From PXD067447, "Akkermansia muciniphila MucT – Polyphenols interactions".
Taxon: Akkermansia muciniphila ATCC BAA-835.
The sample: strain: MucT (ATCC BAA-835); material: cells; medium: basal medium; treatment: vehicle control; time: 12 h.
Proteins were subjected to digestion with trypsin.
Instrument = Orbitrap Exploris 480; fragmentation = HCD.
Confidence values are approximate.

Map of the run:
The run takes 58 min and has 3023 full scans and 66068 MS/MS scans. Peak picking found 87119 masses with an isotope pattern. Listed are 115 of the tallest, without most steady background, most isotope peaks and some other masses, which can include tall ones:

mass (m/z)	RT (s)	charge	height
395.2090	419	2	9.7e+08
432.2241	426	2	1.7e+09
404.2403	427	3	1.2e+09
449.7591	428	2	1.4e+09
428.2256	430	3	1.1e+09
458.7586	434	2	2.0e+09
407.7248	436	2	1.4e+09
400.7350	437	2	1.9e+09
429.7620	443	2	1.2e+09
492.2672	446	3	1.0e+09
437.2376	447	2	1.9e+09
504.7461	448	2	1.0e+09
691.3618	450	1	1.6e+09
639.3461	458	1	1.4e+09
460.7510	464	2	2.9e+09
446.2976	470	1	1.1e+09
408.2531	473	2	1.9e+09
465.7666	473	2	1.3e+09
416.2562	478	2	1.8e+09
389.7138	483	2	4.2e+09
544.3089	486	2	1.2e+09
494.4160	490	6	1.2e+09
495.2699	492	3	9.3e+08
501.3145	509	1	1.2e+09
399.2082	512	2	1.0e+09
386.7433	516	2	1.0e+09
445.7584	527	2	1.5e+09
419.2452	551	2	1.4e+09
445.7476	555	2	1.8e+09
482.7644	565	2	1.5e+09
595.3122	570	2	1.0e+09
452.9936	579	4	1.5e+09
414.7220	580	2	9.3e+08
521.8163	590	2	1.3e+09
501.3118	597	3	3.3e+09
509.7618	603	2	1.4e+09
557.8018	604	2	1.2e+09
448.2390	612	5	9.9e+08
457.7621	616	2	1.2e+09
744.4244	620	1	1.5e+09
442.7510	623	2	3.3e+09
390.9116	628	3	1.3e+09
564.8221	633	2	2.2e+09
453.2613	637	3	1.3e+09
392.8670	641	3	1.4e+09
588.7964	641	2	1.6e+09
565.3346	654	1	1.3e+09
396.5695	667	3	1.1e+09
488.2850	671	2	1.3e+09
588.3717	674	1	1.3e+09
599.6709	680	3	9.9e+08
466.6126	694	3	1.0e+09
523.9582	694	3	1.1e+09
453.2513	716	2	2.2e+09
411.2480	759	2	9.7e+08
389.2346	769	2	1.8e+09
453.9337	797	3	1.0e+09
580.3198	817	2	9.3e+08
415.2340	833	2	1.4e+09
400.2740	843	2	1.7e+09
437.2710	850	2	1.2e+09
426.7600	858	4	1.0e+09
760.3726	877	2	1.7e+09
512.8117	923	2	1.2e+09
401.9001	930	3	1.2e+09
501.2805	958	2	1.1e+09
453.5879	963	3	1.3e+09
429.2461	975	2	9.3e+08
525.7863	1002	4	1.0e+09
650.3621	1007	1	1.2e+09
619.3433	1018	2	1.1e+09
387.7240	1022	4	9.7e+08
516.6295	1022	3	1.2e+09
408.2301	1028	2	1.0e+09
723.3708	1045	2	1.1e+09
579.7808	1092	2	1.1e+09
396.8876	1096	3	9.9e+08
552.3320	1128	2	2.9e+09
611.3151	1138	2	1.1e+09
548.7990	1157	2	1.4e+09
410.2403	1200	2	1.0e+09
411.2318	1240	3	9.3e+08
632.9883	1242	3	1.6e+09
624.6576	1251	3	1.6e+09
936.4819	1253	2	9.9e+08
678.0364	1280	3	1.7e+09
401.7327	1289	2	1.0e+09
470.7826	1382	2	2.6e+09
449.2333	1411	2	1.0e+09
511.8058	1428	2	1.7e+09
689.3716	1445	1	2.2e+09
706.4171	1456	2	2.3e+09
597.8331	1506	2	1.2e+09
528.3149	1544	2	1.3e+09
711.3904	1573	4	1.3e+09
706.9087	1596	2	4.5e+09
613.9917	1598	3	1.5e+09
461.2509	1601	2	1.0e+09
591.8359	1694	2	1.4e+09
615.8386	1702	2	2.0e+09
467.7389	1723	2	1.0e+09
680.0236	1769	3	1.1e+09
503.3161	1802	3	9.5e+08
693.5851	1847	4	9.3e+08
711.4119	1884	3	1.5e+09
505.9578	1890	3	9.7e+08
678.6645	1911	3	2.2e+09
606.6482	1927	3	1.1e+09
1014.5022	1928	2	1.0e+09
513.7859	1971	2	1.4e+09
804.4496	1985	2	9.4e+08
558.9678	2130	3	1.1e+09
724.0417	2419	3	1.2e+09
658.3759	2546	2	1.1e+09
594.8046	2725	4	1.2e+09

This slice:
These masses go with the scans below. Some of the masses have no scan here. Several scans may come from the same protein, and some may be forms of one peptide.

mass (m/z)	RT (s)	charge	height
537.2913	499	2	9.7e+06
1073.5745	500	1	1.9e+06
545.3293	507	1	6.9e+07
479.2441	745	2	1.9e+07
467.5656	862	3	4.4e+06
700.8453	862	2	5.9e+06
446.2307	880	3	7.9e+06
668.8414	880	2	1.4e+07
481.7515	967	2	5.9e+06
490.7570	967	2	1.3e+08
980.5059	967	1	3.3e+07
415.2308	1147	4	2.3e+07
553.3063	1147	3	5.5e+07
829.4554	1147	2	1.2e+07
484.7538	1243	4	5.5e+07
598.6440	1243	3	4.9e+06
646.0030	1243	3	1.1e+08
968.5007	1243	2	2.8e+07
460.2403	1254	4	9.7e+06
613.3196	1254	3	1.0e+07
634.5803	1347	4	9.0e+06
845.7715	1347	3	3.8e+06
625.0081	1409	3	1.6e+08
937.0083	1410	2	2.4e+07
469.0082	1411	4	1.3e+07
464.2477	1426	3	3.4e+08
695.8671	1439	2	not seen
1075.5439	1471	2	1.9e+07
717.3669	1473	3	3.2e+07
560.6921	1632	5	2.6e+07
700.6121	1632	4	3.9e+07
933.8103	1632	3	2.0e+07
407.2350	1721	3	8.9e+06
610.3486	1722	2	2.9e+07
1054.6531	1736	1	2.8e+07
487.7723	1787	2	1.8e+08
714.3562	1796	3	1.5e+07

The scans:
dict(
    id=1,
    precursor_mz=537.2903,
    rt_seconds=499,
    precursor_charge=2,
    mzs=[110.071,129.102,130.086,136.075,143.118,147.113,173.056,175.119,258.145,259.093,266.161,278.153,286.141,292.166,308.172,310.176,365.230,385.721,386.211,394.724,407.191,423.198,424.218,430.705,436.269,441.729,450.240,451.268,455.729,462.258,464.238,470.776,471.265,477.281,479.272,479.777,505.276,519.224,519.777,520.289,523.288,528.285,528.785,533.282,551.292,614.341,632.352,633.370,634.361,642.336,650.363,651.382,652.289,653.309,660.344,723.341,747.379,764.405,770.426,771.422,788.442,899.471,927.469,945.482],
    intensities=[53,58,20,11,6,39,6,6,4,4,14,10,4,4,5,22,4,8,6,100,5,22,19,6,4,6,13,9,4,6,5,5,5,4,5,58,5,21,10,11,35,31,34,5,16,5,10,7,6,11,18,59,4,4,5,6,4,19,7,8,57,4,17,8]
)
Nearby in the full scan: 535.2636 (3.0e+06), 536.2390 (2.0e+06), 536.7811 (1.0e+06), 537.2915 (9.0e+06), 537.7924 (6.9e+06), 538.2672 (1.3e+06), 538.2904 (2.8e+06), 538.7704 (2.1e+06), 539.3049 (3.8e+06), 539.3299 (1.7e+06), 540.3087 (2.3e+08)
Ions assigned: 147.113: y1; 310.176: y2; 424.218: y3; 523.288: y4; 651.382: y5; 788.442: y6; 394.724: y6^2; 451.268: y7^2; 479.777: y8^2; 173.056: b2; 286.141: b3; 423.198: b4; 551.292: b5; 650.363: b6; 764.405: b7; 927.469: b8; 464.238: b8^2; 129.102: y1-18; 130.086: y1-17; 292.166: y2-18; 407.191: y3-17; 505.276: y4-18; 634.361: y5-17; 771.422: y6-17; 386.211: y6-17^2; 471.265: y8-17^2; 533.282: b5-18; 632.352: b6-18; 747.379: b7-17; 455.729: b8-17^2; 258.145: a3; 899.471: a8; 528.285: precursor-18^2; 266.161: int(HK); 308.172: int(GIH); 365.230: int(HKV); 436.269: int(GIHK); 479.272: int(HKVN); 110.071: imm. H; 136.075: imm. Y; 528.785: precursor-18^2 iso1
Peptide: DGIHKVNYK (confidence 0.99)

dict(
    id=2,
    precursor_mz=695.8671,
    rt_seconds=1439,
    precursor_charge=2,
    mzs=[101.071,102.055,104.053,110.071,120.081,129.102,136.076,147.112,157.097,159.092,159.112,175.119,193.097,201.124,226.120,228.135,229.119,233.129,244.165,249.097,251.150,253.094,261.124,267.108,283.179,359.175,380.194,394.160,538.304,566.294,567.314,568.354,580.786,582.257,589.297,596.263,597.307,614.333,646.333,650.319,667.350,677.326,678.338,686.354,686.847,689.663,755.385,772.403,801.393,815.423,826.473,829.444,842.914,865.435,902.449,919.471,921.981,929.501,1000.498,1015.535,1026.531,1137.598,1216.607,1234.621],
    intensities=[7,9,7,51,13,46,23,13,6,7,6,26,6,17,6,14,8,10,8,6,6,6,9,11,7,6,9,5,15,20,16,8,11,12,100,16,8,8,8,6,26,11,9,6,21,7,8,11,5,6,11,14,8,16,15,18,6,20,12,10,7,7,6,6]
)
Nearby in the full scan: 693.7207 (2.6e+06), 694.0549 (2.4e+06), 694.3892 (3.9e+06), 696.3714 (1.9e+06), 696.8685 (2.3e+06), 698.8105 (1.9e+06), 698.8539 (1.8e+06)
Ions assigned: 175.119: y1; 614.333: y5; 772.403: y7; 919.471: y8; 1234.621: y11; 646.333: y12^2; 157.097: b2; 228.135: b3; 359.175: b4; 1216.607: b12; 597.307: y5-17; 755.385: y7-17; 902.449: y8-17; 1015.535: y9-17; 129.102: a2; 226.120: int(APG); 102.055: imm. E; 104.053: imm. M; 120.081: imm. F
Peptide: VGAMIFSAPGRER (confidence 0.99)

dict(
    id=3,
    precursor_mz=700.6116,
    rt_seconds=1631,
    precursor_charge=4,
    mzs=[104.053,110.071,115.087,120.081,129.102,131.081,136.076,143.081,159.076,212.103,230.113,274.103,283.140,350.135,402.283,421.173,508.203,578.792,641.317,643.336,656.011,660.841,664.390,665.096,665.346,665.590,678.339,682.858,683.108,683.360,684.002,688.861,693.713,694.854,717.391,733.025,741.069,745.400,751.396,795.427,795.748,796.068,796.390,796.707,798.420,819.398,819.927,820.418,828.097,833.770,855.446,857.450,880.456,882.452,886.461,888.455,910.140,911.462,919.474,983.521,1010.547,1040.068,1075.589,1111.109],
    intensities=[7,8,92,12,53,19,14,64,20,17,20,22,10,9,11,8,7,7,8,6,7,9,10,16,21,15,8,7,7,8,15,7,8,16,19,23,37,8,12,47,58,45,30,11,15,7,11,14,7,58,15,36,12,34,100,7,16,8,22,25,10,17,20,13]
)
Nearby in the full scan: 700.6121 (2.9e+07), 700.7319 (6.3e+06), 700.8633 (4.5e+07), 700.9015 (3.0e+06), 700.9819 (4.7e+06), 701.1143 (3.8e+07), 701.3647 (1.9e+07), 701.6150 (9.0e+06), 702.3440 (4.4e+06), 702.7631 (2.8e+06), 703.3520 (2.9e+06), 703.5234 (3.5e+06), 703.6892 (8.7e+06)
Ions assigned: 402.283: y3; 664.390: y5; 795.427: y6; 882.452: y7; 1010.547: y8; 694.854: y11^2; 751.396: y12^2; 819.927: y13^2; 855.446: y14^2; 919.474: y15^2; 983.521: y16^2; 656.011: y16^3; 1040.068: y17^2; 693.713: y17^3; 1075.589: y18^2; 717.391: y18^3; 1111.109: y19^2; 741.069: y19^3; 833.770: y21^3; 857.450: y22^3; 643.336: y22^4; 886.461: y23^3; 665.096: y23^4; 910.140: y24^3; 682.858: y24^4; 143.081: b2; 230.113: b3; 129.102: y1-18; 578.792: y9-17^2; 212.103: b3-18; 283.140: b4-18; 641.317: b13-17^2; 115.087: a2; 131.081: int(AS-28); 159.076: int(AS); 274.103: int(SAD); 350.135: int(ADY); 421.173: int(ADYA); 104.053: imm. M; 110.071: imm. H; 120.081: imm. F; 136.076: imm. Y; 665.346: y23^4 iso1; 683.108: y24^4 iso1; 683.360: y24^4 iso2
Peptide: AASADYAALKQAHISQYKSMFDRVK (confidence 0.99)

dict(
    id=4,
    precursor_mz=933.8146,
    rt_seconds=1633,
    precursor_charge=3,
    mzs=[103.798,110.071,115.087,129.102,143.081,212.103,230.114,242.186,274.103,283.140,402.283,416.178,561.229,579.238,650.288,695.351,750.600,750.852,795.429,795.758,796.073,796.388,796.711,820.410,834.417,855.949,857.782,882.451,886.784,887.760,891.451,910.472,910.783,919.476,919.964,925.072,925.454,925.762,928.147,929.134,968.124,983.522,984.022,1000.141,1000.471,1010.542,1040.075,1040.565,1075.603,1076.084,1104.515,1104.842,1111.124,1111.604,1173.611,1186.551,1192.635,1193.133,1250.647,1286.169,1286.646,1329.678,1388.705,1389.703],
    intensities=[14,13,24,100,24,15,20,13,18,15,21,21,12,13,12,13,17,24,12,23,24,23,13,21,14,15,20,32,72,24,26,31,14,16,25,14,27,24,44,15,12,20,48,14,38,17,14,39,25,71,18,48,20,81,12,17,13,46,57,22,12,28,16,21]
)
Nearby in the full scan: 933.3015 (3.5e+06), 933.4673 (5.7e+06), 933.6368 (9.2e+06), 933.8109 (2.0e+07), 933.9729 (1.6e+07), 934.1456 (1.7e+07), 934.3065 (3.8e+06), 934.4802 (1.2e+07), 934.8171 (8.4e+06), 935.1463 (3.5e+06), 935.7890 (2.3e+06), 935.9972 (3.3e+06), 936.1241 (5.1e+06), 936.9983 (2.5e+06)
Same neutral mass as scan 3, at another charge and at about the same time. Recurring here: that scan's b3, y3, y6, y7, y8, y15^2, y16^2 and y17^2.
Ions assigned: 402.283: y3; 795.429: y6; 882.451: y7; 1010.542: y8; 1173.611: y9; 1388.705: y11; 919.476: y15^2; 983.522: y16^2; 1040.075: y17^2; 1192.635: y20^2; 143.081: b2; 230.114: b3; 416.178: b5; 579.238: b6; 650.288: b7; 129.102: y1-18; 910.472: y15-18^2; 212.103: b3-18; 283.140: b4-18; 561.229: b6-18; 115.087: a2; 928.147: precursor-17^3; 274.103: int(SAD); 110.071: imm. H; 1389.703: y11 iso1
Peptide: AASADYAALKQAHISQYKSMFDRVK (confidence 0.99)

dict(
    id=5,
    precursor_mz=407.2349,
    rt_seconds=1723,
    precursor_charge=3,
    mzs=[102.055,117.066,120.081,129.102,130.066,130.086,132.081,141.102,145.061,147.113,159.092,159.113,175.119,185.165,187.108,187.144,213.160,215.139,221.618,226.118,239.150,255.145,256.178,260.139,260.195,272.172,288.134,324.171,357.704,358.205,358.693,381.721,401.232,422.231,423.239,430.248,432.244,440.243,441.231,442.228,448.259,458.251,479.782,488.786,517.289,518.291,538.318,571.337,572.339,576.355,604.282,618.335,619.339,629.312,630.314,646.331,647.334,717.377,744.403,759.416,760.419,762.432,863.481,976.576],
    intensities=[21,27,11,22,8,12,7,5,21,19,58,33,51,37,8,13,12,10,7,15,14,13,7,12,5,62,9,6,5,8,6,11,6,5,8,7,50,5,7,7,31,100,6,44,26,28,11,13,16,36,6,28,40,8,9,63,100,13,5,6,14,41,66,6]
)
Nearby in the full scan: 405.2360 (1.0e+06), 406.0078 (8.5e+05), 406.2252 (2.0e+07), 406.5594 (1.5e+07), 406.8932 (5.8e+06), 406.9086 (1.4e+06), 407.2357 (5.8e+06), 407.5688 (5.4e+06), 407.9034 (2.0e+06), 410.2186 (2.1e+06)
Ions assigned: 147.113: y1; 260.195: y2; 448.259: y4; 576.355: y5; 762.432: y6; 381.721: y6^2; 863.481: y7; 432.244: y7^2; 488.786: y8^2; 538.318: y9^2; 145.061: b2; 129.102: y1-18; 130.086: y1-17; 430.248: y4-18; 423.239: y7-18^2; 479.782: y8-18^2; 226.118: b3-18; 117.066: a2; 401.232: precursor-18^3; 159.092: imm. W
Peptide: GSVITWKGMLK (confidence 0.99)
Probably co-isolated: VRFNEIWPR, charge 3, m/z 406.23; its peaks: 175.119: y1; 256.178: b2; 272.172: y2; 458.251: y3; 517.289: b4; 571.337: y4; 646.331: b5; 759.416: b6

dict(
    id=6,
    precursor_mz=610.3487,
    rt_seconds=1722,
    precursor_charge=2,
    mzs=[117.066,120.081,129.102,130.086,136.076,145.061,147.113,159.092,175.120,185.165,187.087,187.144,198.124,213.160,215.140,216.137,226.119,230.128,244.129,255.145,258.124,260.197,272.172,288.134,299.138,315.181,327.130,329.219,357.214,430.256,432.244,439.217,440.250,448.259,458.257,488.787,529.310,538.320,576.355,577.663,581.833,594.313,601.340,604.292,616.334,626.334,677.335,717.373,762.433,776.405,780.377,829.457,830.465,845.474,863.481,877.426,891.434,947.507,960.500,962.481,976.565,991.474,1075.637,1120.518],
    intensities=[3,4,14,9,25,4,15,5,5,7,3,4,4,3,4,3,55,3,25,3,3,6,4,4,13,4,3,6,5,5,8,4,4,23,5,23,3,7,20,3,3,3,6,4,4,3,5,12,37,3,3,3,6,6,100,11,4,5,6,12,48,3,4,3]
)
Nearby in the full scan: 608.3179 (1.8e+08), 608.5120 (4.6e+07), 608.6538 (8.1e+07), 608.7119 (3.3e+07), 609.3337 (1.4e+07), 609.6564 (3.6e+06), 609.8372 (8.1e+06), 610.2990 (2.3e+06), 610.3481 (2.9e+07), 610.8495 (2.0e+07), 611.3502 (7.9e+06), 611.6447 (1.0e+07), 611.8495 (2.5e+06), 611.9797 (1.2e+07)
The same neutral mass as scan 5, in a different charge state and at about the same time. The peaks in common include scan 5's y2, y4, y5, y6, y7, y7^2, y8^2 and y9^2.
Ions assigned: 147.113: y1; 260.197: y2; 448.259: y4; 576.355: y5; 762.433: y6; 863.481: y7; 432.244: y7^2; 976.565: y8; 488.787: y8^2; 1075.637: y9; 538.320: y9^2; 581.833: y10^2; 145.061: b2; 244.129: b3; 357.214: b4; 458.257: b5; 829.457: b8; 960.500: b9; 129.102: y1-18; 130.086: y1-17; 845.474: y7-18; 529.310: y9-18^2; 226.119: b3-18; 440.250: b5-18; 626.334: b6-18; 117.066: a2; 216.137: a3; 329.219: a4; 601.340: precursor-18^2; 185.165: int(VI-28); 187.144: int(IT-28); 213.160: int(VI); 215.140: int(IT); 288.134: int(TW); 315.181: int(WK); 159.092: imm. W
Peptide: GSVITWKGMLK (confidence 0.99)

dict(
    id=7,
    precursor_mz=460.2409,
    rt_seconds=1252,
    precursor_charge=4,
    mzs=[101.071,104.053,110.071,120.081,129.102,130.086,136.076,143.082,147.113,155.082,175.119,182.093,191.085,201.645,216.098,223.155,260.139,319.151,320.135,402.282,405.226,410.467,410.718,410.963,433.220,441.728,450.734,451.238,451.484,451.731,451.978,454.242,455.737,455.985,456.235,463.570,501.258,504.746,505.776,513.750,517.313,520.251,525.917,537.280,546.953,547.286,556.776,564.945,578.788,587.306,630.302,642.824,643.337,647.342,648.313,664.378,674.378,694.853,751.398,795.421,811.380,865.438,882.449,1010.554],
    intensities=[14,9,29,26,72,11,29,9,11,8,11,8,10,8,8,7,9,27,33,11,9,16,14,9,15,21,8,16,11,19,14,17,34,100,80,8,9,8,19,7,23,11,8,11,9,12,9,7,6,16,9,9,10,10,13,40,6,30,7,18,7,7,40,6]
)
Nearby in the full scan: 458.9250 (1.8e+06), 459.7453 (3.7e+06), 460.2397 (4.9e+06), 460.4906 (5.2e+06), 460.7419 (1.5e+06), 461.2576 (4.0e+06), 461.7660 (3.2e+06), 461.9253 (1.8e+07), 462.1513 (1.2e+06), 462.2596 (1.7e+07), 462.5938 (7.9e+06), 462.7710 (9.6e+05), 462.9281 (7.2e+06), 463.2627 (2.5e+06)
Relative to scan 3, the neutral mass is about 961.48 Da lighter. Recurring here: that scan's y3, y5, y6, y7, y8, y11^2 and y12^2.
Ions assigned: 147.113: y1; 402.282: y3; 201.645: y3^2; 517.313: y4; 664.378: y5; 795.421: y6; 882.449: y7; 441.728: y7^2; 1010.554: y8; 505.776: y8^2; 587.306: y9^2; 694.853: y11^2; 463.570: y11^3; 751.398: y12^2; 501.258: y12^3; 546.953: y13^3; 410.467: y13^4; 537.280: b5; 129.102: y1-18; 130.086: y1-17; 647.342: y5-17; 865.438: y7-17; 642.824: y10-17^2; 182.093: b2-18; 319.151: b3-18; 320.135: b3-17; 433.220: b4-17; 520.251: b5-17; 260.139: b5-18^2; 648.313: b6-17; 811.380: b7-17; 513.750: b9-17^2; 578.788: b10-18^2; 101.071: a1; 455.737: precursor-18^4; 455.985: precursor-17^4; 216.098: int(SQ); 104.053: imm. M; 110.071: imm. H; 120.081: imm. F; 136.076: imm. Y; 410.718: y13^4 iso1; 456.235: precursor-17^4 iso1; 547.286: y13^3 iso1
Peptide: QAHISQYKSMFDRVK (confidence 0.99)

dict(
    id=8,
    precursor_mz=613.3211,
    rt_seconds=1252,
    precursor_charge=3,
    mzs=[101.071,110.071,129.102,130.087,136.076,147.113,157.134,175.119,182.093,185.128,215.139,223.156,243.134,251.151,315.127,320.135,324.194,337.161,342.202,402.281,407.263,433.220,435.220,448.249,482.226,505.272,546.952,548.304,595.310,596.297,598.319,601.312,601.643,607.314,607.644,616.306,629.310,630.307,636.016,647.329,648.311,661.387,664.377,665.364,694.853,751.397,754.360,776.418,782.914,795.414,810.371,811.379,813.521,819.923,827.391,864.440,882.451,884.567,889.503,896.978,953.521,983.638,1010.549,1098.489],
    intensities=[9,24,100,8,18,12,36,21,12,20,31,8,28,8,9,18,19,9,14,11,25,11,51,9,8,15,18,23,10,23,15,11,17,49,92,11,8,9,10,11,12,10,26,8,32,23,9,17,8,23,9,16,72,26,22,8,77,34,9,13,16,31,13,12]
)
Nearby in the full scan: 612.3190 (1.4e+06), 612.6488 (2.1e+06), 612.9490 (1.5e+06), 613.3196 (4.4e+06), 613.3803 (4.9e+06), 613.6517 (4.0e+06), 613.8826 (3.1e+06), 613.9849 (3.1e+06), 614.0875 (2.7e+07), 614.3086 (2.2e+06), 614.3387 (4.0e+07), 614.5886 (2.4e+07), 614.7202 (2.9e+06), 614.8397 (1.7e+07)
The same neutral mass as scan 7, in a different charge state and at about the same time. Recurring here: that scan's y3, y5, y6, y7, y8, y11^2, y12^2 and y13^3.
Ions assigned: 147.113: y1; 402.281: y3; 664.377: y5; 795.414: y6; 882.451: y7; 1010.549: y8; 694.853: y11^2; 751.397: y12^2; 819.923: y13^2; 546.952: y13^3; 337.161: b3; 129.102: y1-18; 130.087: y1-17; 864.440: y7-18; 182.093: b2-18; 320.135: b3-17; 433.220: b4-17; 647.329: b6-18; 648.311: b6-17; 811.379: b7-17; 101.071: a1; 607.314: precursor-18^3; 607.644: precursor-17^3; 110.071: imm. H; 136.076: imm. Y
Peptide: QAHISQYKSMFDRVK (confidence 0.99)

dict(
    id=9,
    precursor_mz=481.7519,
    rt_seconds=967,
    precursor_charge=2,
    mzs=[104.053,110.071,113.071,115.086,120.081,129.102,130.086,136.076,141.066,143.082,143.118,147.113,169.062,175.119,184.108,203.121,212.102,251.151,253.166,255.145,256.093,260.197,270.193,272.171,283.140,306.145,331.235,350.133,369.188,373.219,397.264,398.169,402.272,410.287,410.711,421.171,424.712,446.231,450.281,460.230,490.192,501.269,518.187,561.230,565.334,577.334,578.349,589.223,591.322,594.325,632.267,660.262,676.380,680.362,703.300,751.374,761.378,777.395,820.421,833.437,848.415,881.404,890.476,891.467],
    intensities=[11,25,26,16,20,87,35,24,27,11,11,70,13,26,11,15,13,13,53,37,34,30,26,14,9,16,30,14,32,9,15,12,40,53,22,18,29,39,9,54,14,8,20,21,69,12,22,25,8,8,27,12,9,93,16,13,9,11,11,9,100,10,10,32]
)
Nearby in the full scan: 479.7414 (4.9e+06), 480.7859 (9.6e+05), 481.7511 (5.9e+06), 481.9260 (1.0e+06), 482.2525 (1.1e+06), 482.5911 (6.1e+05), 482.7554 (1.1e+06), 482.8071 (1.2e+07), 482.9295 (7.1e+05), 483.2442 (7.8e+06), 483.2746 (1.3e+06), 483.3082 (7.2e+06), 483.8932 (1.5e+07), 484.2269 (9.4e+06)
Ions assigned: 147.113: y1; 260.197: y2; 331.235: y3; 402.272: y4; 565.334: y5; 680.362: y6; 820.421: y8; 410.711: y8^2; 891.467: y9; 446.231: y9^2; 143.082: b2; 212.102: b3; 283.140: b4; 398.169: b5; 561.230: b6; 632.267: b7; 703.300: b8; 129.102: y1-18; 130.086: y1-17; 115.086: a2; 184.108: a3; 255.145: a4; 256.093: int(S[Dehydrated]AD); 306.145: int(YAA); 350.133: int(ADY); 421.171: int(ADYA); 136.076: imm. Y
Peptide: AAS[Dehydrated]ADYAALK (confidence 0.85)

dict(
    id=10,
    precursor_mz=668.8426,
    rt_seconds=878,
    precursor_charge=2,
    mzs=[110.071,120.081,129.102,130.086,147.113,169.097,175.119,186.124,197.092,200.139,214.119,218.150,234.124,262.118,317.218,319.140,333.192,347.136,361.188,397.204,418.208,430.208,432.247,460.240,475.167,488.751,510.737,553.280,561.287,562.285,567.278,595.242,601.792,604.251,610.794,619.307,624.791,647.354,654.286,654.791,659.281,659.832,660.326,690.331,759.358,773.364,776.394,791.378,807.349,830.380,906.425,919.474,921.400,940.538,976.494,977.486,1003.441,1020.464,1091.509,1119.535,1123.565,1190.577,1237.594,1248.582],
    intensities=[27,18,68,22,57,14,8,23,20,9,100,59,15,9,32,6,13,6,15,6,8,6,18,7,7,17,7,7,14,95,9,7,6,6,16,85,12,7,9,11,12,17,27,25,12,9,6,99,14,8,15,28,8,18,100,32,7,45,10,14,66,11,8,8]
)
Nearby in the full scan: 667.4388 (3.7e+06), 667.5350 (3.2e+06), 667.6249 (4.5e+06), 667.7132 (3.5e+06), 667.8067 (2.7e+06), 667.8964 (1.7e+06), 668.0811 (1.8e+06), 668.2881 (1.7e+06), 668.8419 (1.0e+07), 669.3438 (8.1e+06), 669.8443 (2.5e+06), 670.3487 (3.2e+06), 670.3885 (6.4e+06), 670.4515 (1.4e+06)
Ions assigned: 147.113: y1; 218.150: y2; 317.218: y3; 432.247: y4; 561.287: y5; 690.331: y6; 791.378: y7; 919.474: y8; 460.240: y8^2; 976.494: y9; 488.751: y9^2; 1123.565: y10; 562.285: y10^2; 619.307: y11^2; 214.119: b2; 361.188: b3; 418.208: b4; 647.354: b6; 776.394: b7; 1020.464: b9; 510.737: b9^2; 1119.535: b10; 1190.577: b11; 129.102: y1-18; 130.086: y1-17; 200.139: y2-18; 773.364: y7-18; 553.280: y10-18^2; 610.794: y11-17^2; 197.092: b2-17; 1003.441: b9-17; 186.124: a2; 333.192: a3; 659.832: precursor-18^2; 660.326: precursor-17^2; 234.124: int(NF-28); 262.118: int(NF); 319.140: int(NFG); 475.167: int(TEED); 120.081: imm. F
Peptide: VNFGKTEEDVAK (confidence 0.99)

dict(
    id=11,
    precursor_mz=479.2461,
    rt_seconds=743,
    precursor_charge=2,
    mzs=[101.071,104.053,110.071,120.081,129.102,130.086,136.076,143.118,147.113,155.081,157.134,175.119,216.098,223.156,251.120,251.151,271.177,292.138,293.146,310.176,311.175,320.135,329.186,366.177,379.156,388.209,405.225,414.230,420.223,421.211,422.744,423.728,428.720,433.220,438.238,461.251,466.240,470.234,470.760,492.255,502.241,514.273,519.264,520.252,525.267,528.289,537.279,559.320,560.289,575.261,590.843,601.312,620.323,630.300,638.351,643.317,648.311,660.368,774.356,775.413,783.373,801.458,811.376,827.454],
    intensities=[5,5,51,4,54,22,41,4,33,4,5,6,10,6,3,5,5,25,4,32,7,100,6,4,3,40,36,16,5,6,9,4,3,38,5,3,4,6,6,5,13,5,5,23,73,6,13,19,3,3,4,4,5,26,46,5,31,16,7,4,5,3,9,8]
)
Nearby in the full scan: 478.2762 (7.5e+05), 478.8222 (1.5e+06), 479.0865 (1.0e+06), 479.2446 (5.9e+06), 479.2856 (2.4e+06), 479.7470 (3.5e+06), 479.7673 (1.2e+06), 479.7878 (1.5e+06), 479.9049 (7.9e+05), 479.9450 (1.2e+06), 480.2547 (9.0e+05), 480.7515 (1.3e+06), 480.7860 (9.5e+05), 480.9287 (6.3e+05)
Ions assigned: 147.113: y1; 310.176: y2; 438.238: y3; 525.267: y4; 638.351: y5; 775.413: y6; 388.209: y6^2; 423.728: y7^2; 320.135: b3; 433.220: b4; 520.252: b5; 648.311: b6; 811.376: b7; 129.102: y1-18; 130.086: y1-17; 293.146: y2-17; 420.223: y3-18; 421.211: y3-17; 502.241: b5-18; 630.300: b6-18; 155.081: a2; 292.138: a3; 405.225: a4; 492.255: a5; 470.234: precursor-18^2; 216.098: int(SQ); 223.156: int(HI-28); 251.151: int(HI); 466.240: int(HISQ); 101.071: imm. Q; 110.071: imm. H; 136.076: imm. Y
Peptide: [Gln->pyro-Glu]-QAHISQYK (confidence 0.99)

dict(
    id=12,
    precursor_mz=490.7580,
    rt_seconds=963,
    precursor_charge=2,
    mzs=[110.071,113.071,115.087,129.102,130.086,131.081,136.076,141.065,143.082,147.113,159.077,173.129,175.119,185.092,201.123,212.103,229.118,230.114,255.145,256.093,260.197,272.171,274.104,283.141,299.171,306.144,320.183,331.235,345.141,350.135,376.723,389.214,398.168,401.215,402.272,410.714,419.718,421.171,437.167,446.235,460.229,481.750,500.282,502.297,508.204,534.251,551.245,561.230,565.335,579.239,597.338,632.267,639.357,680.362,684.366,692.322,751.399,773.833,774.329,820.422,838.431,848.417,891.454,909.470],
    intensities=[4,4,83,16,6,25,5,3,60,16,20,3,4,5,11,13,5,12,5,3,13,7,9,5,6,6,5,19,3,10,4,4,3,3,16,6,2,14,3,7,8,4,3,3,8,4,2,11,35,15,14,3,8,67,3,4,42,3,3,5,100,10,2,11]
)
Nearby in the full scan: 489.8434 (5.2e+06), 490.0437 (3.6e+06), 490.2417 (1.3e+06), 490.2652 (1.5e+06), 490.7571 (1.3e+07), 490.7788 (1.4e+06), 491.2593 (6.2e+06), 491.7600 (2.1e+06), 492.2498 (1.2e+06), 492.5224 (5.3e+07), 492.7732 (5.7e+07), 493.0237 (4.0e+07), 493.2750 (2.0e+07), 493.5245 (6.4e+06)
Relative to scan 9, the neutral mass is about 18.01 Da heavier. Recurring here: scan 9's b2, y1, y2, y3, y4, y5 and y6. Shifted by that mass, divided by the ion's charge: that scan's b3 to 230.114, b6 to 579.239, y8 to 838.431, y8^2 to 419.718, y9 to 909.470.
Ions assigned: 147.113: y1; 260.197: y2; 331.235: y3; 402.272: y4; 565.335: y5; 680.362: y6; 751.399: y7; 838.431: y8; 419.718: y8^2; 909.470: y9; 143.082: b2; 230.114: b3; 579.239: b6; 129.102: y1-18; 130.086: y1-17; 820.422: y8-18; 410.714: y8-18^2; 891.454: y9-18; 446.235: y9-18^2; 212.103: b3-18; 283.141: b4-18; 398.168: b5-18; 561.230: b6-18; 632.267: b7-18; 115.087: a2; 551.245: a6; 481.750: precursor-18^2; 131.081: int(AS-28); 141.065: int(AS-18); 159.077: int(AS); 256.093: int(SAD-18); 274.104: int(SAD); 306.144: int(YAA); 345.141: int(ASAD); 350.135: int(ADY); 421.171: int(ADYA); 437.167: int(SADY); 136.076: imm. Y
Peptide: AASADYAALK (confidence 0.99)

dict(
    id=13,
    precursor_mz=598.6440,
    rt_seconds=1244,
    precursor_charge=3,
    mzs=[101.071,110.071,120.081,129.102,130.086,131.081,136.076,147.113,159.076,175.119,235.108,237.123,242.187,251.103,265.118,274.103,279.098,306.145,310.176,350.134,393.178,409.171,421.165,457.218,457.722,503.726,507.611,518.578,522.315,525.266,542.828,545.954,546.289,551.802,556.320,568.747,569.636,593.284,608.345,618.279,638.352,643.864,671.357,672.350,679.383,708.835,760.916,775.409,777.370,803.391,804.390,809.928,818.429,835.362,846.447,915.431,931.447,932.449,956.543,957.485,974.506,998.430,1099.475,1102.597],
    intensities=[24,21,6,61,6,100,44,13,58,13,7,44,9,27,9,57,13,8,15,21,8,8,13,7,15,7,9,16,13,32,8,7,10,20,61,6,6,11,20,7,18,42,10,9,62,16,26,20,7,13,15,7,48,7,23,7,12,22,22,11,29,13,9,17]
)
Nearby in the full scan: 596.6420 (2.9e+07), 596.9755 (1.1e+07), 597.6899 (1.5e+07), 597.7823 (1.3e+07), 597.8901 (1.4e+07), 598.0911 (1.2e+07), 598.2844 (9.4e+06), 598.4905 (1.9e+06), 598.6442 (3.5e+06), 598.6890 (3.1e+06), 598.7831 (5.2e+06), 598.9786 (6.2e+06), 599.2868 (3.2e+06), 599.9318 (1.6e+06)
Relative to scan 11, this peptide measures about 836.43 Da heavier. Recurring here: that scan's y1, y2, y4, y5 and y6.
Ions assigned: 147.113: y1; 310.176: y2; 525.266: y4; 638.352: y5; 775.409: y6; 846.447: y7; 974.506: y8; 1102.597: y9; 551.802: y9^2; 608.345: y10^2; 643.864: y11^2; 679.383: y12^2; 760.916: y13^2; 507.611: y13^3; 818.429: y14^2; 545.954: y14^3; 569.636: y15^3; 159.076: b2; 274.103: b3; 129.102: y1-18; 130.086: y1-17; 957.485: y8-17; 803.391: b8-17; 931.447: b9-17; 131.081: a2; 235.108: int(YA); 242.187: int(LK); 251.103: int(DY-28); 279.098: int(DY); 306.145: int(YAA); 350.134: int(ADY); 101.071: imm. Q; 110.071: imm. H; 136.076: imm. Y; 546.289: y14^3 iso1
Peptide: SADYAALKQAHISQYK (confidence 0.99)

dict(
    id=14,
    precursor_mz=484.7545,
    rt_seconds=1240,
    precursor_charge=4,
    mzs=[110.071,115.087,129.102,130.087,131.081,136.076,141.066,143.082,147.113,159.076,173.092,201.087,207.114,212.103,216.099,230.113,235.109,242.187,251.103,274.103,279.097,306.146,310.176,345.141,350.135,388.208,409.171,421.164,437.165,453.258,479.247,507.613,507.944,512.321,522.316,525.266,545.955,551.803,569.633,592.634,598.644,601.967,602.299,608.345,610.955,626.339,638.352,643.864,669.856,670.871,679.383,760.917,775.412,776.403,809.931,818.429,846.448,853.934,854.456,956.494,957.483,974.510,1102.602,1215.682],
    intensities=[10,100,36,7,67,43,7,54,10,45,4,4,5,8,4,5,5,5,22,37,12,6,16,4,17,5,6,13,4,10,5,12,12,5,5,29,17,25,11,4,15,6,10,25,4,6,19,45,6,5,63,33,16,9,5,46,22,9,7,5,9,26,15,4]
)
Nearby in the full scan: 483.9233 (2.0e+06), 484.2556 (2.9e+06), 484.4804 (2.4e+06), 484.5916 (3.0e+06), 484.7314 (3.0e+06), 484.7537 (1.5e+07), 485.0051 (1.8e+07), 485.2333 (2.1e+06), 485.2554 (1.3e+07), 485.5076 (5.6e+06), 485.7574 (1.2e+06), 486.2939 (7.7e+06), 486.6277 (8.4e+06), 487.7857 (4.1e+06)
Relative to scan 13, the neutral mass is about 142.08 Da heavier. The two peak together, so the shorter may have broken off the longer in the ion source. The peaks in common include that scan's y10^2, y11^2, y12^2, y13^2, y13^3, y14^2, y14^3 and y15^3.
Ions assigned: 147.113: y1; 310.176: y2; 525.266: y4; 638.352: y5; 775.412: y6; 388.208: y6^2; 846.448: y7; 974.510: y8; 1102.602: y9; 551.803: y9^2; 1215.682: y10; 608.345: y10^2; 643.864: y11^2; 679.383: y12^2; 453.258: y12^3; 760.917: y13^2; 507.613: y13^3; 818.429: y14^2; 545.955: y14^3; 569.633: y15^3; 598.644: y16^3; 143.082: b2; 230.113: b3; 129.102: y1-18; 130.087: y1-17; 956.494: y8-18; 957.483: y8-17; 479.247: y8-17^2; 670.871: y12-17^2; 212.103: b3-18; 115.087: a2; 131.081: int(AS-28); 141.066: int(AS-18); 159.076: int(AS); 207.114: int(YA-28); 216.099: int(SQ); 235.109: int(YA); 242.187: int(LK); 251.103: int(DY-28); 274.103: int(SAD); 279.097: int(DY); 306.146: int(YAA); 345.141: int(ASAD); 350.135: int(ADY); 437.165: int(SADY); 110.071: imm. H; 136.076: imm. Y; 507.944: y13^3 iso1
Peptide: AASADYAALKQAHISQYK (confidence 0.99)

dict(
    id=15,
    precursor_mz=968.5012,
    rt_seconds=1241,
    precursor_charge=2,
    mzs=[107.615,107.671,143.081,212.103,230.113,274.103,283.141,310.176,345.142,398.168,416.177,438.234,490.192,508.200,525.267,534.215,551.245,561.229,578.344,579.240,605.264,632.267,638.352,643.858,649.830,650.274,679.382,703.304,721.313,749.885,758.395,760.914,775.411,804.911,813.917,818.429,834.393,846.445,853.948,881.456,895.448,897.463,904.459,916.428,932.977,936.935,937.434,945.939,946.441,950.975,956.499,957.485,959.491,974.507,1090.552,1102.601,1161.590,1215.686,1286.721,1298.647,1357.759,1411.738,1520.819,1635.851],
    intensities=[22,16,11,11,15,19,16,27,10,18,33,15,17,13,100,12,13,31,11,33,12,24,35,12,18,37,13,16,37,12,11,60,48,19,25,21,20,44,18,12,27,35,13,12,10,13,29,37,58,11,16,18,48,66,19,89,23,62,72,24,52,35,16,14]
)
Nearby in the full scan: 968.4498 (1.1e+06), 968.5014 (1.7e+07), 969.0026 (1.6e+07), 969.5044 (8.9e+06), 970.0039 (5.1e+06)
Same neutral mass as scan 14, in a different charge state and at about the same time. The peaks in common include that scan's y7, y8, y9, y10, y11^2, y12^2, y13^2 and y14^2.
Ions assigned: 310.176: y2; 438.234: y3; 525.267: y4; 638.352: y5; 775.411: y6; 846.445: y7; 974.507: y8; 1102.601: y9; 1215.686: y10; 1286.721: y11; 643.858: y11^2; 1357.759: y12; 679.382: y12^2; 1520.819: y13; 760.914: y13^2; 1635.851: y14; 818.429: y14^2; 853.948: y15^2; 897.463: y16^2; 932.977: y17^2; 143.081: b2; 230.113: b3; 416.177: b5; 579.240: b6; 650.274: b7; 721.313: b8; 834.393: b9; 1090.552: b11; 1161.590: b12; 1298.647: b13; 649.830: b13^2; 1411.738: b14; 749.885: b15^2; 813.917: b16^2; 895.448: b17^2; 956.499: y8-18; 957.485: y8-17; 212.103: b3-18; 283.141: b4-18; 398.168: b5-18; 561.229: b6-18; 632.267: b7-18; 703.304: b8-18; 804.911: b16-18^2; 551.245: a6; 959.491: precursor-18^2; 274.103: int(SAD); 345.142: int(ASAD)
Peptide: AASADYAALKQAHISQYK (confidence 0.99)

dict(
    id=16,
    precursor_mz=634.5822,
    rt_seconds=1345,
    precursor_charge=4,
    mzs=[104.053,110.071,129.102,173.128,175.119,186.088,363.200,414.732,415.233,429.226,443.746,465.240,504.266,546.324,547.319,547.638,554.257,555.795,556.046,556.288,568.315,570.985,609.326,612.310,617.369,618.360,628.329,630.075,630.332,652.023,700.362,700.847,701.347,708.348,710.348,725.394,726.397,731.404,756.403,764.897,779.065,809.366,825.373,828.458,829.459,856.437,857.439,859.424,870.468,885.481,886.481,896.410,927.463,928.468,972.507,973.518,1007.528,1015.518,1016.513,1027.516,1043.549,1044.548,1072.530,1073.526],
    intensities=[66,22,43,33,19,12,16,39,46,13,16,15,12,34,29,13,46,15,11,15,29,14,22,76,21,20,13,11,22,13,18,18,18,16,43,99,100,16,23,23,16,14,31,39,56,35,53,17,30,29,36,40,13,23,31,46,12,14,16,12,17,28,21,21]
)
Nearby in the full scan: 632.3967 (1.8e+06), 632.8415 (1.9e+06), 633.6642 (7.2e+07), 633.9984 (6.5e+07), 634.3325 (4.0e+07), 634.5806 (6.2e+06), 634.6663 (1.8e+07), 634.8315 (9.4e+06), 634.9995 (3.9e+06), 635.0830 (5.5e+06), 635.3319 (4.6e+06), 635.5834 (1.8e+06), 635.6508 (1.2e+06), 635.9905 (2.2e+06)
Ions assigned: 175.119: y1; 554.257: y4; 710.348: y6; 825.373: y7; 896.410: y8; 700.847: y12^2; 764.897: y13^2; 555.795: y19^4; 779.065: y20^3; 700.362: b6; 870.468: b8; 1007.528: b9; 504.266: b9^2; 568.315: b10^2; 756.403: b13^2; 570.985: b15^3; 609.326: b16^3; 628.329: b17^3; 173.128: a2; 630.075: precursor-18^4; 363.200: int(YKA); 110.071: imm. H; 556.046: y19^4 iso1; 630.332: precursor-18^4 iso1; 701.347: y12^2 iso1
Peptide: SLDLRDGIHKVNYKADGVTYDR (confidence 0.99)
Probably co-isolated: RPSGVDIMASGPNAGTQLK, charge 3, m/z 633.66; its peaks: 546.324: y5; 612.310: b6; 725.394: b7; 731.404: y7; 828.458: y8; 856.437: b8; 885.481: y9; 972.507: y10; 1043.549: y11

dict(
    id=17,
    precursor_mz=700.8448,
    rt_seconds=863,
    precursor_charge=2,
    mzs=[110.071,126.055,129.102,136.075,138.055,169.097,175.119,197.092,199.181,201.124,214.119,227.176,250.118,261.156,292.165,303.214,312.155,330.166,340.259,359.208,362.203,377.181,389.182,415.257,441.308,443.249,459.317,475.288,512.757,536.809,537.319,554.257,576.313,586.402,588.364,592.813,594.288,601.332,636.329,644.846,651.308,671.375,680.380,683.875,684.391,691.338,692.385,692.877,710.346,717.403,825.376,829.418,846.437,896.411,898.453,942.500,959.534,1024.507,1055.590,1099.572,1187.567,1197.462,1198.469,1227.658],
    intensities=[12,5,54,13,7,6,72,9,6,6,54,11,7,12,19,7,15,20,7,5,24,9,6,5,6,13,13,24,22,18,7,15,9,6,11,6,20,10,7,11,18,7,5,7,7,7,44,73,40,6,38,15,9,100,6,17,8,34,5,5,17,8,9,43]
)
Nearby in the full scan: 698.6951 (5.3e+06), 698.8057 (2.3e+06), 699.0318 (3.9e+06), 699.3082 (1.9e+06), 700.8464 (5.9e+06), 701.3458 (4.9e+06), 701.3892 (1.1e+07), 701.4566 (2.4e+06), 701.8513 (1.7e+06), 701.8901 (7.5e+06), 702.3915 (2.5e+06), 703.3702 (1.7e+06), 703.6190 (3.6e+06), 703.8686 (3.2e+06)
Relative to scan 16, the neutral mass is about 1134.62 Da lighter. Recurring here: that scan's y1, y4, y6, y7 and y8.
Ions assigned: 175.119: y1; 554.257: y4; 710.346: y6; 825.376: y7; 896.411: y8; 1024.507: y9; 512.757: y9^2; 1187.567: y10; 594.288: y10^2; 651.308: y11^2; 214.119: b2; 377.181: b3; 576.313: b5; 691.338: b6; 197.092: b2-17; 829.418: b8-18; 292.165: int(YK); 136.075: imm. Y
Peptide: VNYKADGVTYDR (confidence 0.99)
Probably co-isolated: LSEILEEERKR, charge 2, m/z 701.39; its peaks: 201.124: b2; 303.214: y2; 330.166: b3; 443.249: b4; 459.317: y3; 717.403: y5; 846.437: y6; 1227.658: b10

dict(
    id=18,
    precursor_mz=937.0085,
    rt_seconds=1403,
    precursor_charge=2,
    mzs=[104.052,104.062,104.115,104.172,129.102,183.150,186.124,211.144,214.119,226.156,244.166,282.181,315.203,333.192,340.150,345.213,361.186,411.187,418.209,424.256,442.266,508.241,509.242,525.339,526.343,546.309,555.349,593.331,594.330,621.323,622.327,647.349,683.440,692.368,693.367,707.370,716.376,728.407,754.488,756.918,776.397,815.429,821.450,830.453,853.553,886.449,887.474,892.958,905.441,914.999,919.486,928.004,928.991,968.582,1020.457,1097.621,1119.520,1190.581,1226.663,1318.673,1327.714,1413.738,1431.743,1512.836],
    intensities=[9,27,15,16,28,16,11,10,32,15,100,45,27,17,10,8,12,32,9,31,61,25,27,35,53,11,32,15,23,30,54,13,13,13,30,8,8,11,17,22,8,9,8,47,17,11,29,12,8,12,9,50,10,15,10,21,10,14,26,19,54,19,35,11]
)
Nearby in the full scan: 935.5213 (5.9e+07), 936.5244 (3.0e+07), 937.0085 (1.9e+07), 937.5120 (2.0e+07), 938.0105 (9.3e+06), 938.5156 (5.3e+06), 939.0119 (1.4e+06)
Against scan 10, this peptide measures about 536.33 Da heavier. Shared peaks include that scan's b2, b3, b4, b6, b7, b9, b10 and b11. Shifted by that mass: scan 10's y1 to 683.440 (y6 here), y2 to 754.488 (y7 here), y3 to 853.553 (y8 here), y4 to 968.582 (y9 here), y5 to 1097.621 (y10 here).
Ions assigned: 244.166: y2; 345.213: y3; 442.266: y4; 555.349: y5; 683.440: y6; 754.488: y7; 853.553: y8; 968.582: y9; 1097.621: y10; 1226.663: y11; 1327.714: y12; 728.407: y13^2; 1512.836: y14; 756.918: y14^2; 830.453: y15^2; 887.474: y16^2; 214.119: b2; 361.186: b3; 418.209: b4; 546.309: b5; 647.349: b6; 776.397: b7; 905.441: b8; 1020.457: b9; 1119.520: b10; 1190.581: b11; 1318.673: b12; 1431.743: b13; 716.376: b13^2; 815.429: b15^2; 129.102: y1-18; 226.156: y2-18; 424.256: y4-18; 821.450: y15-18^2; 1413.738: b13-18; 707.370: b13-18^2; 186.124: a2; 333.192: a3; 928.004: precursor-18^2; 183.150: int(LP-28); 211.144: int(LP)
Peptide: VNFGKTEEDVAKLPTPK (confidence 0.99)

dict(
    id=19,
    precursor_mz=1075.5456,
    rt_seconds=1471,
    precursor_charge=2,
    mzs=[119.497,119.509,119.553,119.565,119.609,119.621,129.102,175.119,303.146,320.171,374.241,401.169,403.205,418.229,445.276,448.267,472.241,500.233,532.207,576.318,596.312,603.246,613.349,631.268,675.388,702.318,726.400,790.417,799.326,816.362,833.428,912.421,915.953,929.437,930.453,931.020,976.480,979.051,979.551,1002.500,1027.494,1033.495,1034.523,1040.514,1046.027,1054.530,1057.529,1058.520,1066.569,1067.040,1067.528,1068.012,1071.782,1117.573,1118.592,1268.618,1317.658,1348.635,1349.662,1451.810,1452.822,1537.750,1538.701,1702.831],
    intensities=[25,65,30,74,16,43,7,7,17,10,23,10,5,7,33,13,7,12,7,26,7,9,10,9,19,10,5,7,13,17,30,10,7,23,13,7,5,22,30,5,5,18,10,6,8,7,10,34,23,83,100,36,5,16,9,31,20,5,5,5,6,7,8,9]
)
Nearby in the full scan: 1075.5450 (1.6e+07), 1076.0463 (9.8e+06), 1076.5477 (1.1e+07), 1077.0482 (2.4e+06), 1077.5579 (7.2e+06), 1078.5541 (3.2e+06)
Ions assigned: 175.119: y1; 403.205: y4; 613.349: y6; 833.428: y8; 1033.495: y10; 1348.635: y12; 1702.831: y16; 915.953: y17^2; 320.171: b2; 448.267: b3; 1117.573: b9; 1317.658: b11; 1537.750: b13; 596.312: y6-17; 303.146: b2-17; 1067.040: precursor-17^2
Peptide: YRKPASVWEAEGYPIGNGR (confidence 0.90)

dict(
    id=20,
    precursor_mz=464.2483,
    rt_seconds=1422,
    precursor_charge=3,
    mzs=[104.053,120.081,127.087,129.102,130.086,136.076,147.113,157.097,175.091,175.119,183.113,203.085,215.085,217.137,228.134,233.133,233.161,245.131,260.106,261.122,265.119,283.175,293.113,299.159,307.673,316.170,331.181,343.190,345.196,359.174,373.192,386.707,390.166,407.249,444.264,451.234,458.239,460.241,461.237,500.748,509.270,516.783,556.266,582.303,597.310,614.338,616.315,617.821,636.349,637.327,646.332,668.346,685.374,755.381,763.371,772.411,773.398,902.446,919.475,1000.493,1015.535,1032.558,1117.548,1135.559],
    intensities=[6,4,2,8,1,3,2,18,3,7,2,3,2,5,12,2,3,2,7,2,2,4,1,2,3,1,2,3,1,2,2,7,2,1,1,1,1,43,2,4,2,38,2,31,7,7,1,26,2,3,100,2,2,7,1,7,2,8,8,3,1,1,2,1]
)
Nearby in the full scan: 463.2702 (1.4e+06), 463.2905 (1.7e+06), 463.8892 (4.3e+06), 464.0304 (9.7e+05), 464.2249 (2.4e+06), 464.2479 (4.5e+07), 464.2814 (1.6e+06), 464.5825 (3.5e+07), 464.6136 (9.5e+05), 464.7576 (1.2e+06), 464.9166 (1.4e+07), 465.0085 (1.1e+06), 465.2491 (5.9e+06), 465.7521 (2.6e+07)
The same neutral mass as scan 2, at another charge and at about the same time. Shared peaks include scan 2's b2, b3, b4, y1, y5, y7, y8 and y12^2.
Ions assigned: 175.119: y1; 614.338: y5; 307.673: y5^2; 685.374: y6; 343.190: y6^2; 772.411: y7; 386.707: y7^2; 919.475: y8; 460.241: y8^2; 1032.558: y9; 516.783: y9^2; 582.303: y10^2; 617.821: y11^2; 646.332: y12^2; 157.097: b2; 228.134: b3; 359.174: b4; 597.310: y5-17; 299.159: y5-17^2; 668.346: y6-17; 755.381: y7-17; 902.446: y8-17; 451.234: y8-18^2; 1015.535: y9-17; 637.327: y12-18^2; 129.102: a2; 331.181: a4; 458.239: precursor-18^3; 175.091: int(AM-28); 203.085: int(AM); 217.137: int(MI-28); 245.131: int(MI); 260.106: int(GAM); 316.170: int(AMI); 373.192: int(GAMI); 104.053: imm. M; 120.081: imm. F
Peptide: VGAMIFSAPGRER (confidence 0.99)

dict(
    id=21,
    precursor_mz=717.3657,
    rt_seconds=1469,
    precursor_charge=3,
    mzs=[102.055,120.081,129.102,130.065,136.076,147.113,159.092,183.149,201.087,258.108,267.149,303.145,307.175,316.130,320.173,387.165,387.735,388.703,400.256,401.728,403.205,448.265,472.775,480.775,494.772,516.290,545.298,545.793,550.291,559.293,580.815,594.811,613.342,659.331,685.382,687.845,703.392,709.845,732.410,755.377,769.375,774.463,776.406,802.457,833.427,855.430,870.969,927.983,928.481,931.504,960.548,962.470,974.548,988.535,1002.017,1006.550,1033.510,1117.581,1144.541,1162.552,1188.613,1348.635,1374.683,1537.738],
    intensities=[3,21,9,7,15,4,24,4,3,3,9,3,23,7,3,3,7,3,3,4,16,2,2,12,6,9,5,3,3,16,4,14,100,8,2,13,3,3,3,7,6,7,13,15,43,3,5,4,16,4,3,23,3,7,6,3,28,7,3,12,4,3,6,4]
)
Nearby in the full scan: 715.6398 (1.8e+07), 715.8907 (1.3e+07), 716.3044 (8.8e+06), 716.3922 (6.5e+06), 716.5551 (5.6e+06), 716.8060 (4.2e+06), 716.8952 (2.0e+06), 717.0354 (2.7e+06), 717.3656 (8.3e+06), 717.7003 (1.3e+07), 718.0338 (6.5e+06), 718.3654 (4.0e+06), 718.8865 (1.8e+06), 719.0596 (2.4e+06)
Same neutral mass as scan 19, in a different charge state and at about the same time. Recurring here: that scan's b3, b9, b13, y4, y6, y8, y10 and y12.
Ions assigned: 403.205: y4; 516.290: y5; 613.342: y6; 307.175: y6^2; 776.406: y7; 388.703: y7^2; 833.427: y8; 962.470: y9; 1033.510: y10; 1162.552: y11; 1348.635: y12; 320.173: b2; 448.265: b3; 703.392: b6; 802.457: b7; 401.728: b7^2; 988.535: b8; 494.772: b8^2; 1117.581: b9; 559.293: b9^2; 1188.613: b10; 594.811: b10^2; 659.331: b11^2; 1374.683: b12; 687.845: b12^2; 1537.738: b13; 769.375: b13^2; 1144.541: y11-18; 303.145: b2-17; 685.382: b6-18; 550.291: b9-18^2; 774.463: a7; 960.548: a8; 201.087: int(EA); 258.108: int(AEG); 316.130: int(WE); 387.165: int(WEA); 102.055: imm. E; 136.076: imm. Y; 159.092: imm. W
Peptide: YRKPASVWEAEGYPIGNGR (confidence 0.99)

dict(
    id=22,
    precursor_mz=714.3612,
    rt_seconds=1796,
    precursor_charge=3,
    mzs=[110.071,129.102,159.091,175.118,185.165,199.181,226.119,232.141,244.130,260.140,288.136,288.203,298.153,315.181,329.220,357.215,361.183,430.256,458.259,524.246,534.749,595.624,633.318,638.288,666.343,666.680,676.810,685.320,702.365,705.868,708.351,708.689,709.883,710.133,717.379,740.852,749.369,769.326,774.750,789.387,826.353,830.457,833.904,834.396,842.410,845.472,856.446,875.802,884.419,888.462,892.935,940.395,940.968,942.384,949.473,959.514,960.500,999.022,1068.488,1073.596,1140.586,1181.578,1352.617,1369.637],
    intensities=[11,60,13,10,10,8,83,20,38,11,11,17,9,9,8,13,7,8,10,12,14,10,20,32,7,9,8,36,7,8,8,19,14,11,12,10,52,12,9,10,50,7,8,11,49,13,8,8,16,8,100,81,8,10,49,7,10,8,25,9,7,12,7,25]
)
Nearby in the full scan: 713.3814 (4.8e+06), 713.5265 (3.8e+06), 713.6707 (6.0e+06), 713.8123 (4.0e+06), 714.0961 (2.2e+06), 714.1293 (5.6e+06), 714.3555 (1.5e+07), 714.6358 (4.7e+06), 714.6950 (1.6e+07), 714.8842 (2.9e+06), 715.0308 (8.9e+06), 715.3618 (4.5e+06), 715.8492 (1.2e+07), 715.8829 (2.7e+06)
Compared with scan 5, this peptide measures about 921.38 Da heavier. Moved by the same mass, divided by the ion's charge: scan 5's y1 to 1068.488 (y9 here), y2 to 1181.578 (y10 here), y4 to 1369.637 (y12 here), y6^2 to 842.410 (y14^2 here), y7^2 to 892.935 (y15^2 here).
Ions assigned: 175.118: y1; 232.141: y2; 361.183: y3; 524.246: y4; 638.288: y5; 769.326: y6; 826.353: y7; 940.395: y8; 1068.488: y9; 534.749: y9^2; 1181.578: y10; 1369.637: y12; 685.320: y12^2; 749.369: y13^2; 842.410: y14^2; 892.935: y15^2; 949.473: y16^2; 633.318: y16^3; 999.022: y17^2; 666.343: y17^3; 244.130: b3; 357.215: b4; 458.259: b5; 960.500: b9; 1073.596: b10; 1352.617: y12-17; 676.810: y12-17^2; 740.852: y13-17^2; 833.904: y14-17^2; 884.419: y15-17^2; 940.968: y16-17^2; 226.119: b3-18; 329.220: a4; 708.351: precursor-18^3; 708.689: precursor-17^3; 260.140: int(TW-28); 288.136: int(TW); 315.181: int(WK); 159.091: imm. W; 666.680: y17^3 iso1
Peptide: GSVITWKGMLKNGMNYEGR (confidence 0.99)

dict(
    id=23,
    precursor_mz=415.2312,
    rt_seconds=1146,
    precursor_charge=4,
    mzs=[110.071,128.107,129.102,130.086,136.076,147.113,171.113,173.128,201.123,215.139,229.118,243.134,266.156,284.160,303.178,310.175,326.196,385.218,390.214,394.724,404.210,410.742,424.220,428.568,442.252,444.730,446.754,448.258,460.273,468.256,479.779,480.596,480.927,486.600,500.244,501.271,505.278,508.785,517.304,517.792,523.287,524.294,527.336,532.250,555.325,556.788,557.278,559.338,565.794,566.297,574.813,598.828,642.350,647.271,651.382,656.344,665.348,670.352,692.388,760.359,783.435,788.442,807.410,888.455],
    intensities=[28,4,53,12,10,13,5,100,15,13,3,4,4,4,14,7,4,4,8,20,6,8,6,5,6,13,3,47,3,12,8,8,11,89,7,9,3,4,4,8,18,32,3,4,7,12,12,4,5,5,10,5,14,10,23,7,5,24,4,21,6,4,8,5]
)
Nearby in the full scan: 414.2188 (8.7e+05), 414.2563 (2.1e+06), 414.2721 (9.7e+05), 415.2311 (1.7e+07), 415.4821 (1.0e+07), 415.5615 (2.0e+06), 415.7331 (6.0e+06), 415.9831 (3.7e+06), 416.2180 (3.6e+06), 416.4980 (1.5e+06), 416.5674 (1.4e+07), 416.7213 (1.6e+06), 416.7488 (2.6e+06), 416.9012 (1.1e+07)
Compared with scan 1, the neutral mass is about 584.33 Da heavier. Recurring here: that scan's y1, y2, y3, y4, y5, y6, y6^2 and y8^2.
Ions assigned: 147.113: y1; 310.175: y2; 424.220: y3; 523.287: y4; 651.382: y5; 326.196: y5^2; 788.442: y6; 394.724: y6^2; 479.779: y8^2; 448.258: y11^3; 486.600: y12^3; 524.294: y13^3; 201.123: b2; 129.102: y1-18; 130.086: y1-17; 505.278: y4-18; 173.128: a2; 171.113: int(GI); 229.118: int(LD); 385.218: int(DLR); 500.244: int(DLRD); 110.071: imm. H; 136.076: imm. Y
Peptide: SLDLRDGIHKVNYK (confidence 0.99)

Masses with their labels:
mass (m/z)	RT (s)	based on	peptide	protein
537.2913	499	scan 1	DGIHKVNYK	Glycosyl hydrolase (B2UR61)
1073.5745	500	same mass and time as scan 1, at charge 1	DGIHKVNYK	Glycosyl hydrolase (B2UR61)
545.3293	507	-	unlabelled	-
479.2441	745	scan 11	[Gln->pyro-Glu]-QAHISQYK	Glycosyl hydrolase (B2UR61)
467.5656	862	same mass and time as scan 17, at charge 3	VNYKADGVTYDR	Glycosyl hydrolase (B2UR61)
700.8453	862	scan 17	VNYKADGVTYDR	Glycosyl hydrolase (B2UR61)
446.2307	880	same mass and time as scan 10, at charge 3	VNFGKTEEDVAK	Glycosyl hydrolase (B2UR61)
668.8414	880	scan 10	VNFGKTEEDVAK	Glycosyl hydrolase (B2UR61)
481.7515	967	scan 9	AAS[Dehydrated]ADYAALK	Glycosyl hydrolase (B2UR61)
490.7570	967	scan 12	AASADYAALK	Glycosyl hydrolase (B2UR61)
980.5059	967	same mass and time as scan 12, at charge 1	AASADYAALK	Glycosyl hydrolase (B2UR61)
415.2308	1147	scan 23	SLDLRDGIHKVNYK	Glycosyl hydrolase (B2UR61)
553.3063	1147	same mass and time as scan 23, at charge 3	SLDLRDGIHKVNYK	Glycosyl hydrolase (B2UR61)
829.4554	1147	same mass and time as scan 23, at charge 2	SLDLRDGIHKVNYK	Glycosyl hydrolase (B2UR61)
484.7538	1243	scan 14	AASADYAALKQAHISQYK	Glycosyl hydrolase (B2UR61)
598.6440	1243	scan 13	SADYAALKQAHISQYK	Glycosyl hydrolase (B2UR61)
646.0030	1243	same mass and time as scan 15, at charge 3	AASADYAALKQAHISQYK	Glycosyl hydrolase (B2UR61)
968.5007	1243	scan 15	AASADYAALKQAHISQYK	Glycosyl hydrolase (B2UR61)
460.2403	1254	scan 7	QAHISQYKSMFDRVK	Glycosyl hydrolase (B2UR61)
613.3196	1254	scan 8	QAHISQYKSMFDRVK	Glycosyl hydrolase (B2UR61)
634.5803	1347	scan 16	SLDLRDGIHKVNYKADGVTYDR	Glycosyl hydrolase (B2UR61)
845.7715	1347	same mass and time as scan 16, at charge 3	SLDLRDGIHKVNYKADGVTYDR	Glycosyl hydrolase (B2UR61)
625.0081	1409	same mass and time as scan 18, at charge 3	VNFGKTEEDVAKLPTPK	Glycosyl hydrolase (B2UR61)
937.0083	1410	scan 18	VNFGKTEEDVAKLPTPK	Glycosyl hydrolase (B2UR61)
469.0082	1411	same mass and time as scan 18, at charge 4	VNFGKTEEDVAKLPTPK	Glycosyl hydrolase (B2UR61)
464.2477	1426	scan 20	VGAMIFSAPGRER	Glycosyl hydrolase (B2UR61)
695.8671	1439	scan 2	VGAMIFSAPGRER	Glycosyl hydrolase (B2UR61)
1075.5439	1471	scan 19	YRKPASVWEAEGYPIGNGR	Glycosyl hydrolase (B2UR61)
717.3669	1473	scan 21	YRKPASVWEAEGYPIGNGR	Glycosyl hydrolase (B2UR61)
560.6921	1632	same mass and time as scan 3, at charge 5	AASADYAALKQAHISQYKSMFDRVK	Glycosyl hydrolase (B2UR61)
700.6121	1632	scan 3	AASADYAALKQAHISQYKSMFDRVK	Glycosyl hydrolase (B2UR61)
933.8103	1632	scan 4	AASADYAALKQAHISQYKSMFDRVK	Glycosyl hydrolase (B2UR61)
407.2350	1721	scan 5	GSVITWKGMLK	Glycosyl hydrolase (B2UR61)
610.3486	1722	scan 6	GSVITWKGMLK	Glycosyl hydrolase (B2UR61)
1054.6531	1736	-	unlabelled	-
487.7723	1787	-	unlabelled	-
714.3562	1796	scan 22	GSVITWKGMLKNGMNYEGR	Glycosyl hydrolase (B2UR61)

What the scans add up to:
- Scans 1, 2, 3, 4, 5, 6, 7, 8, 9, 10, 11, 12, 13, 14, 15, 16, 17, 18, 19, 20, 21, 22 and 23: 16 peptides of Glycosyl hydrolase (Amuc_1120, B2UR61). These scans cover residues 56-87, 147-168, 209-227 and 286-327 of its 796 residues.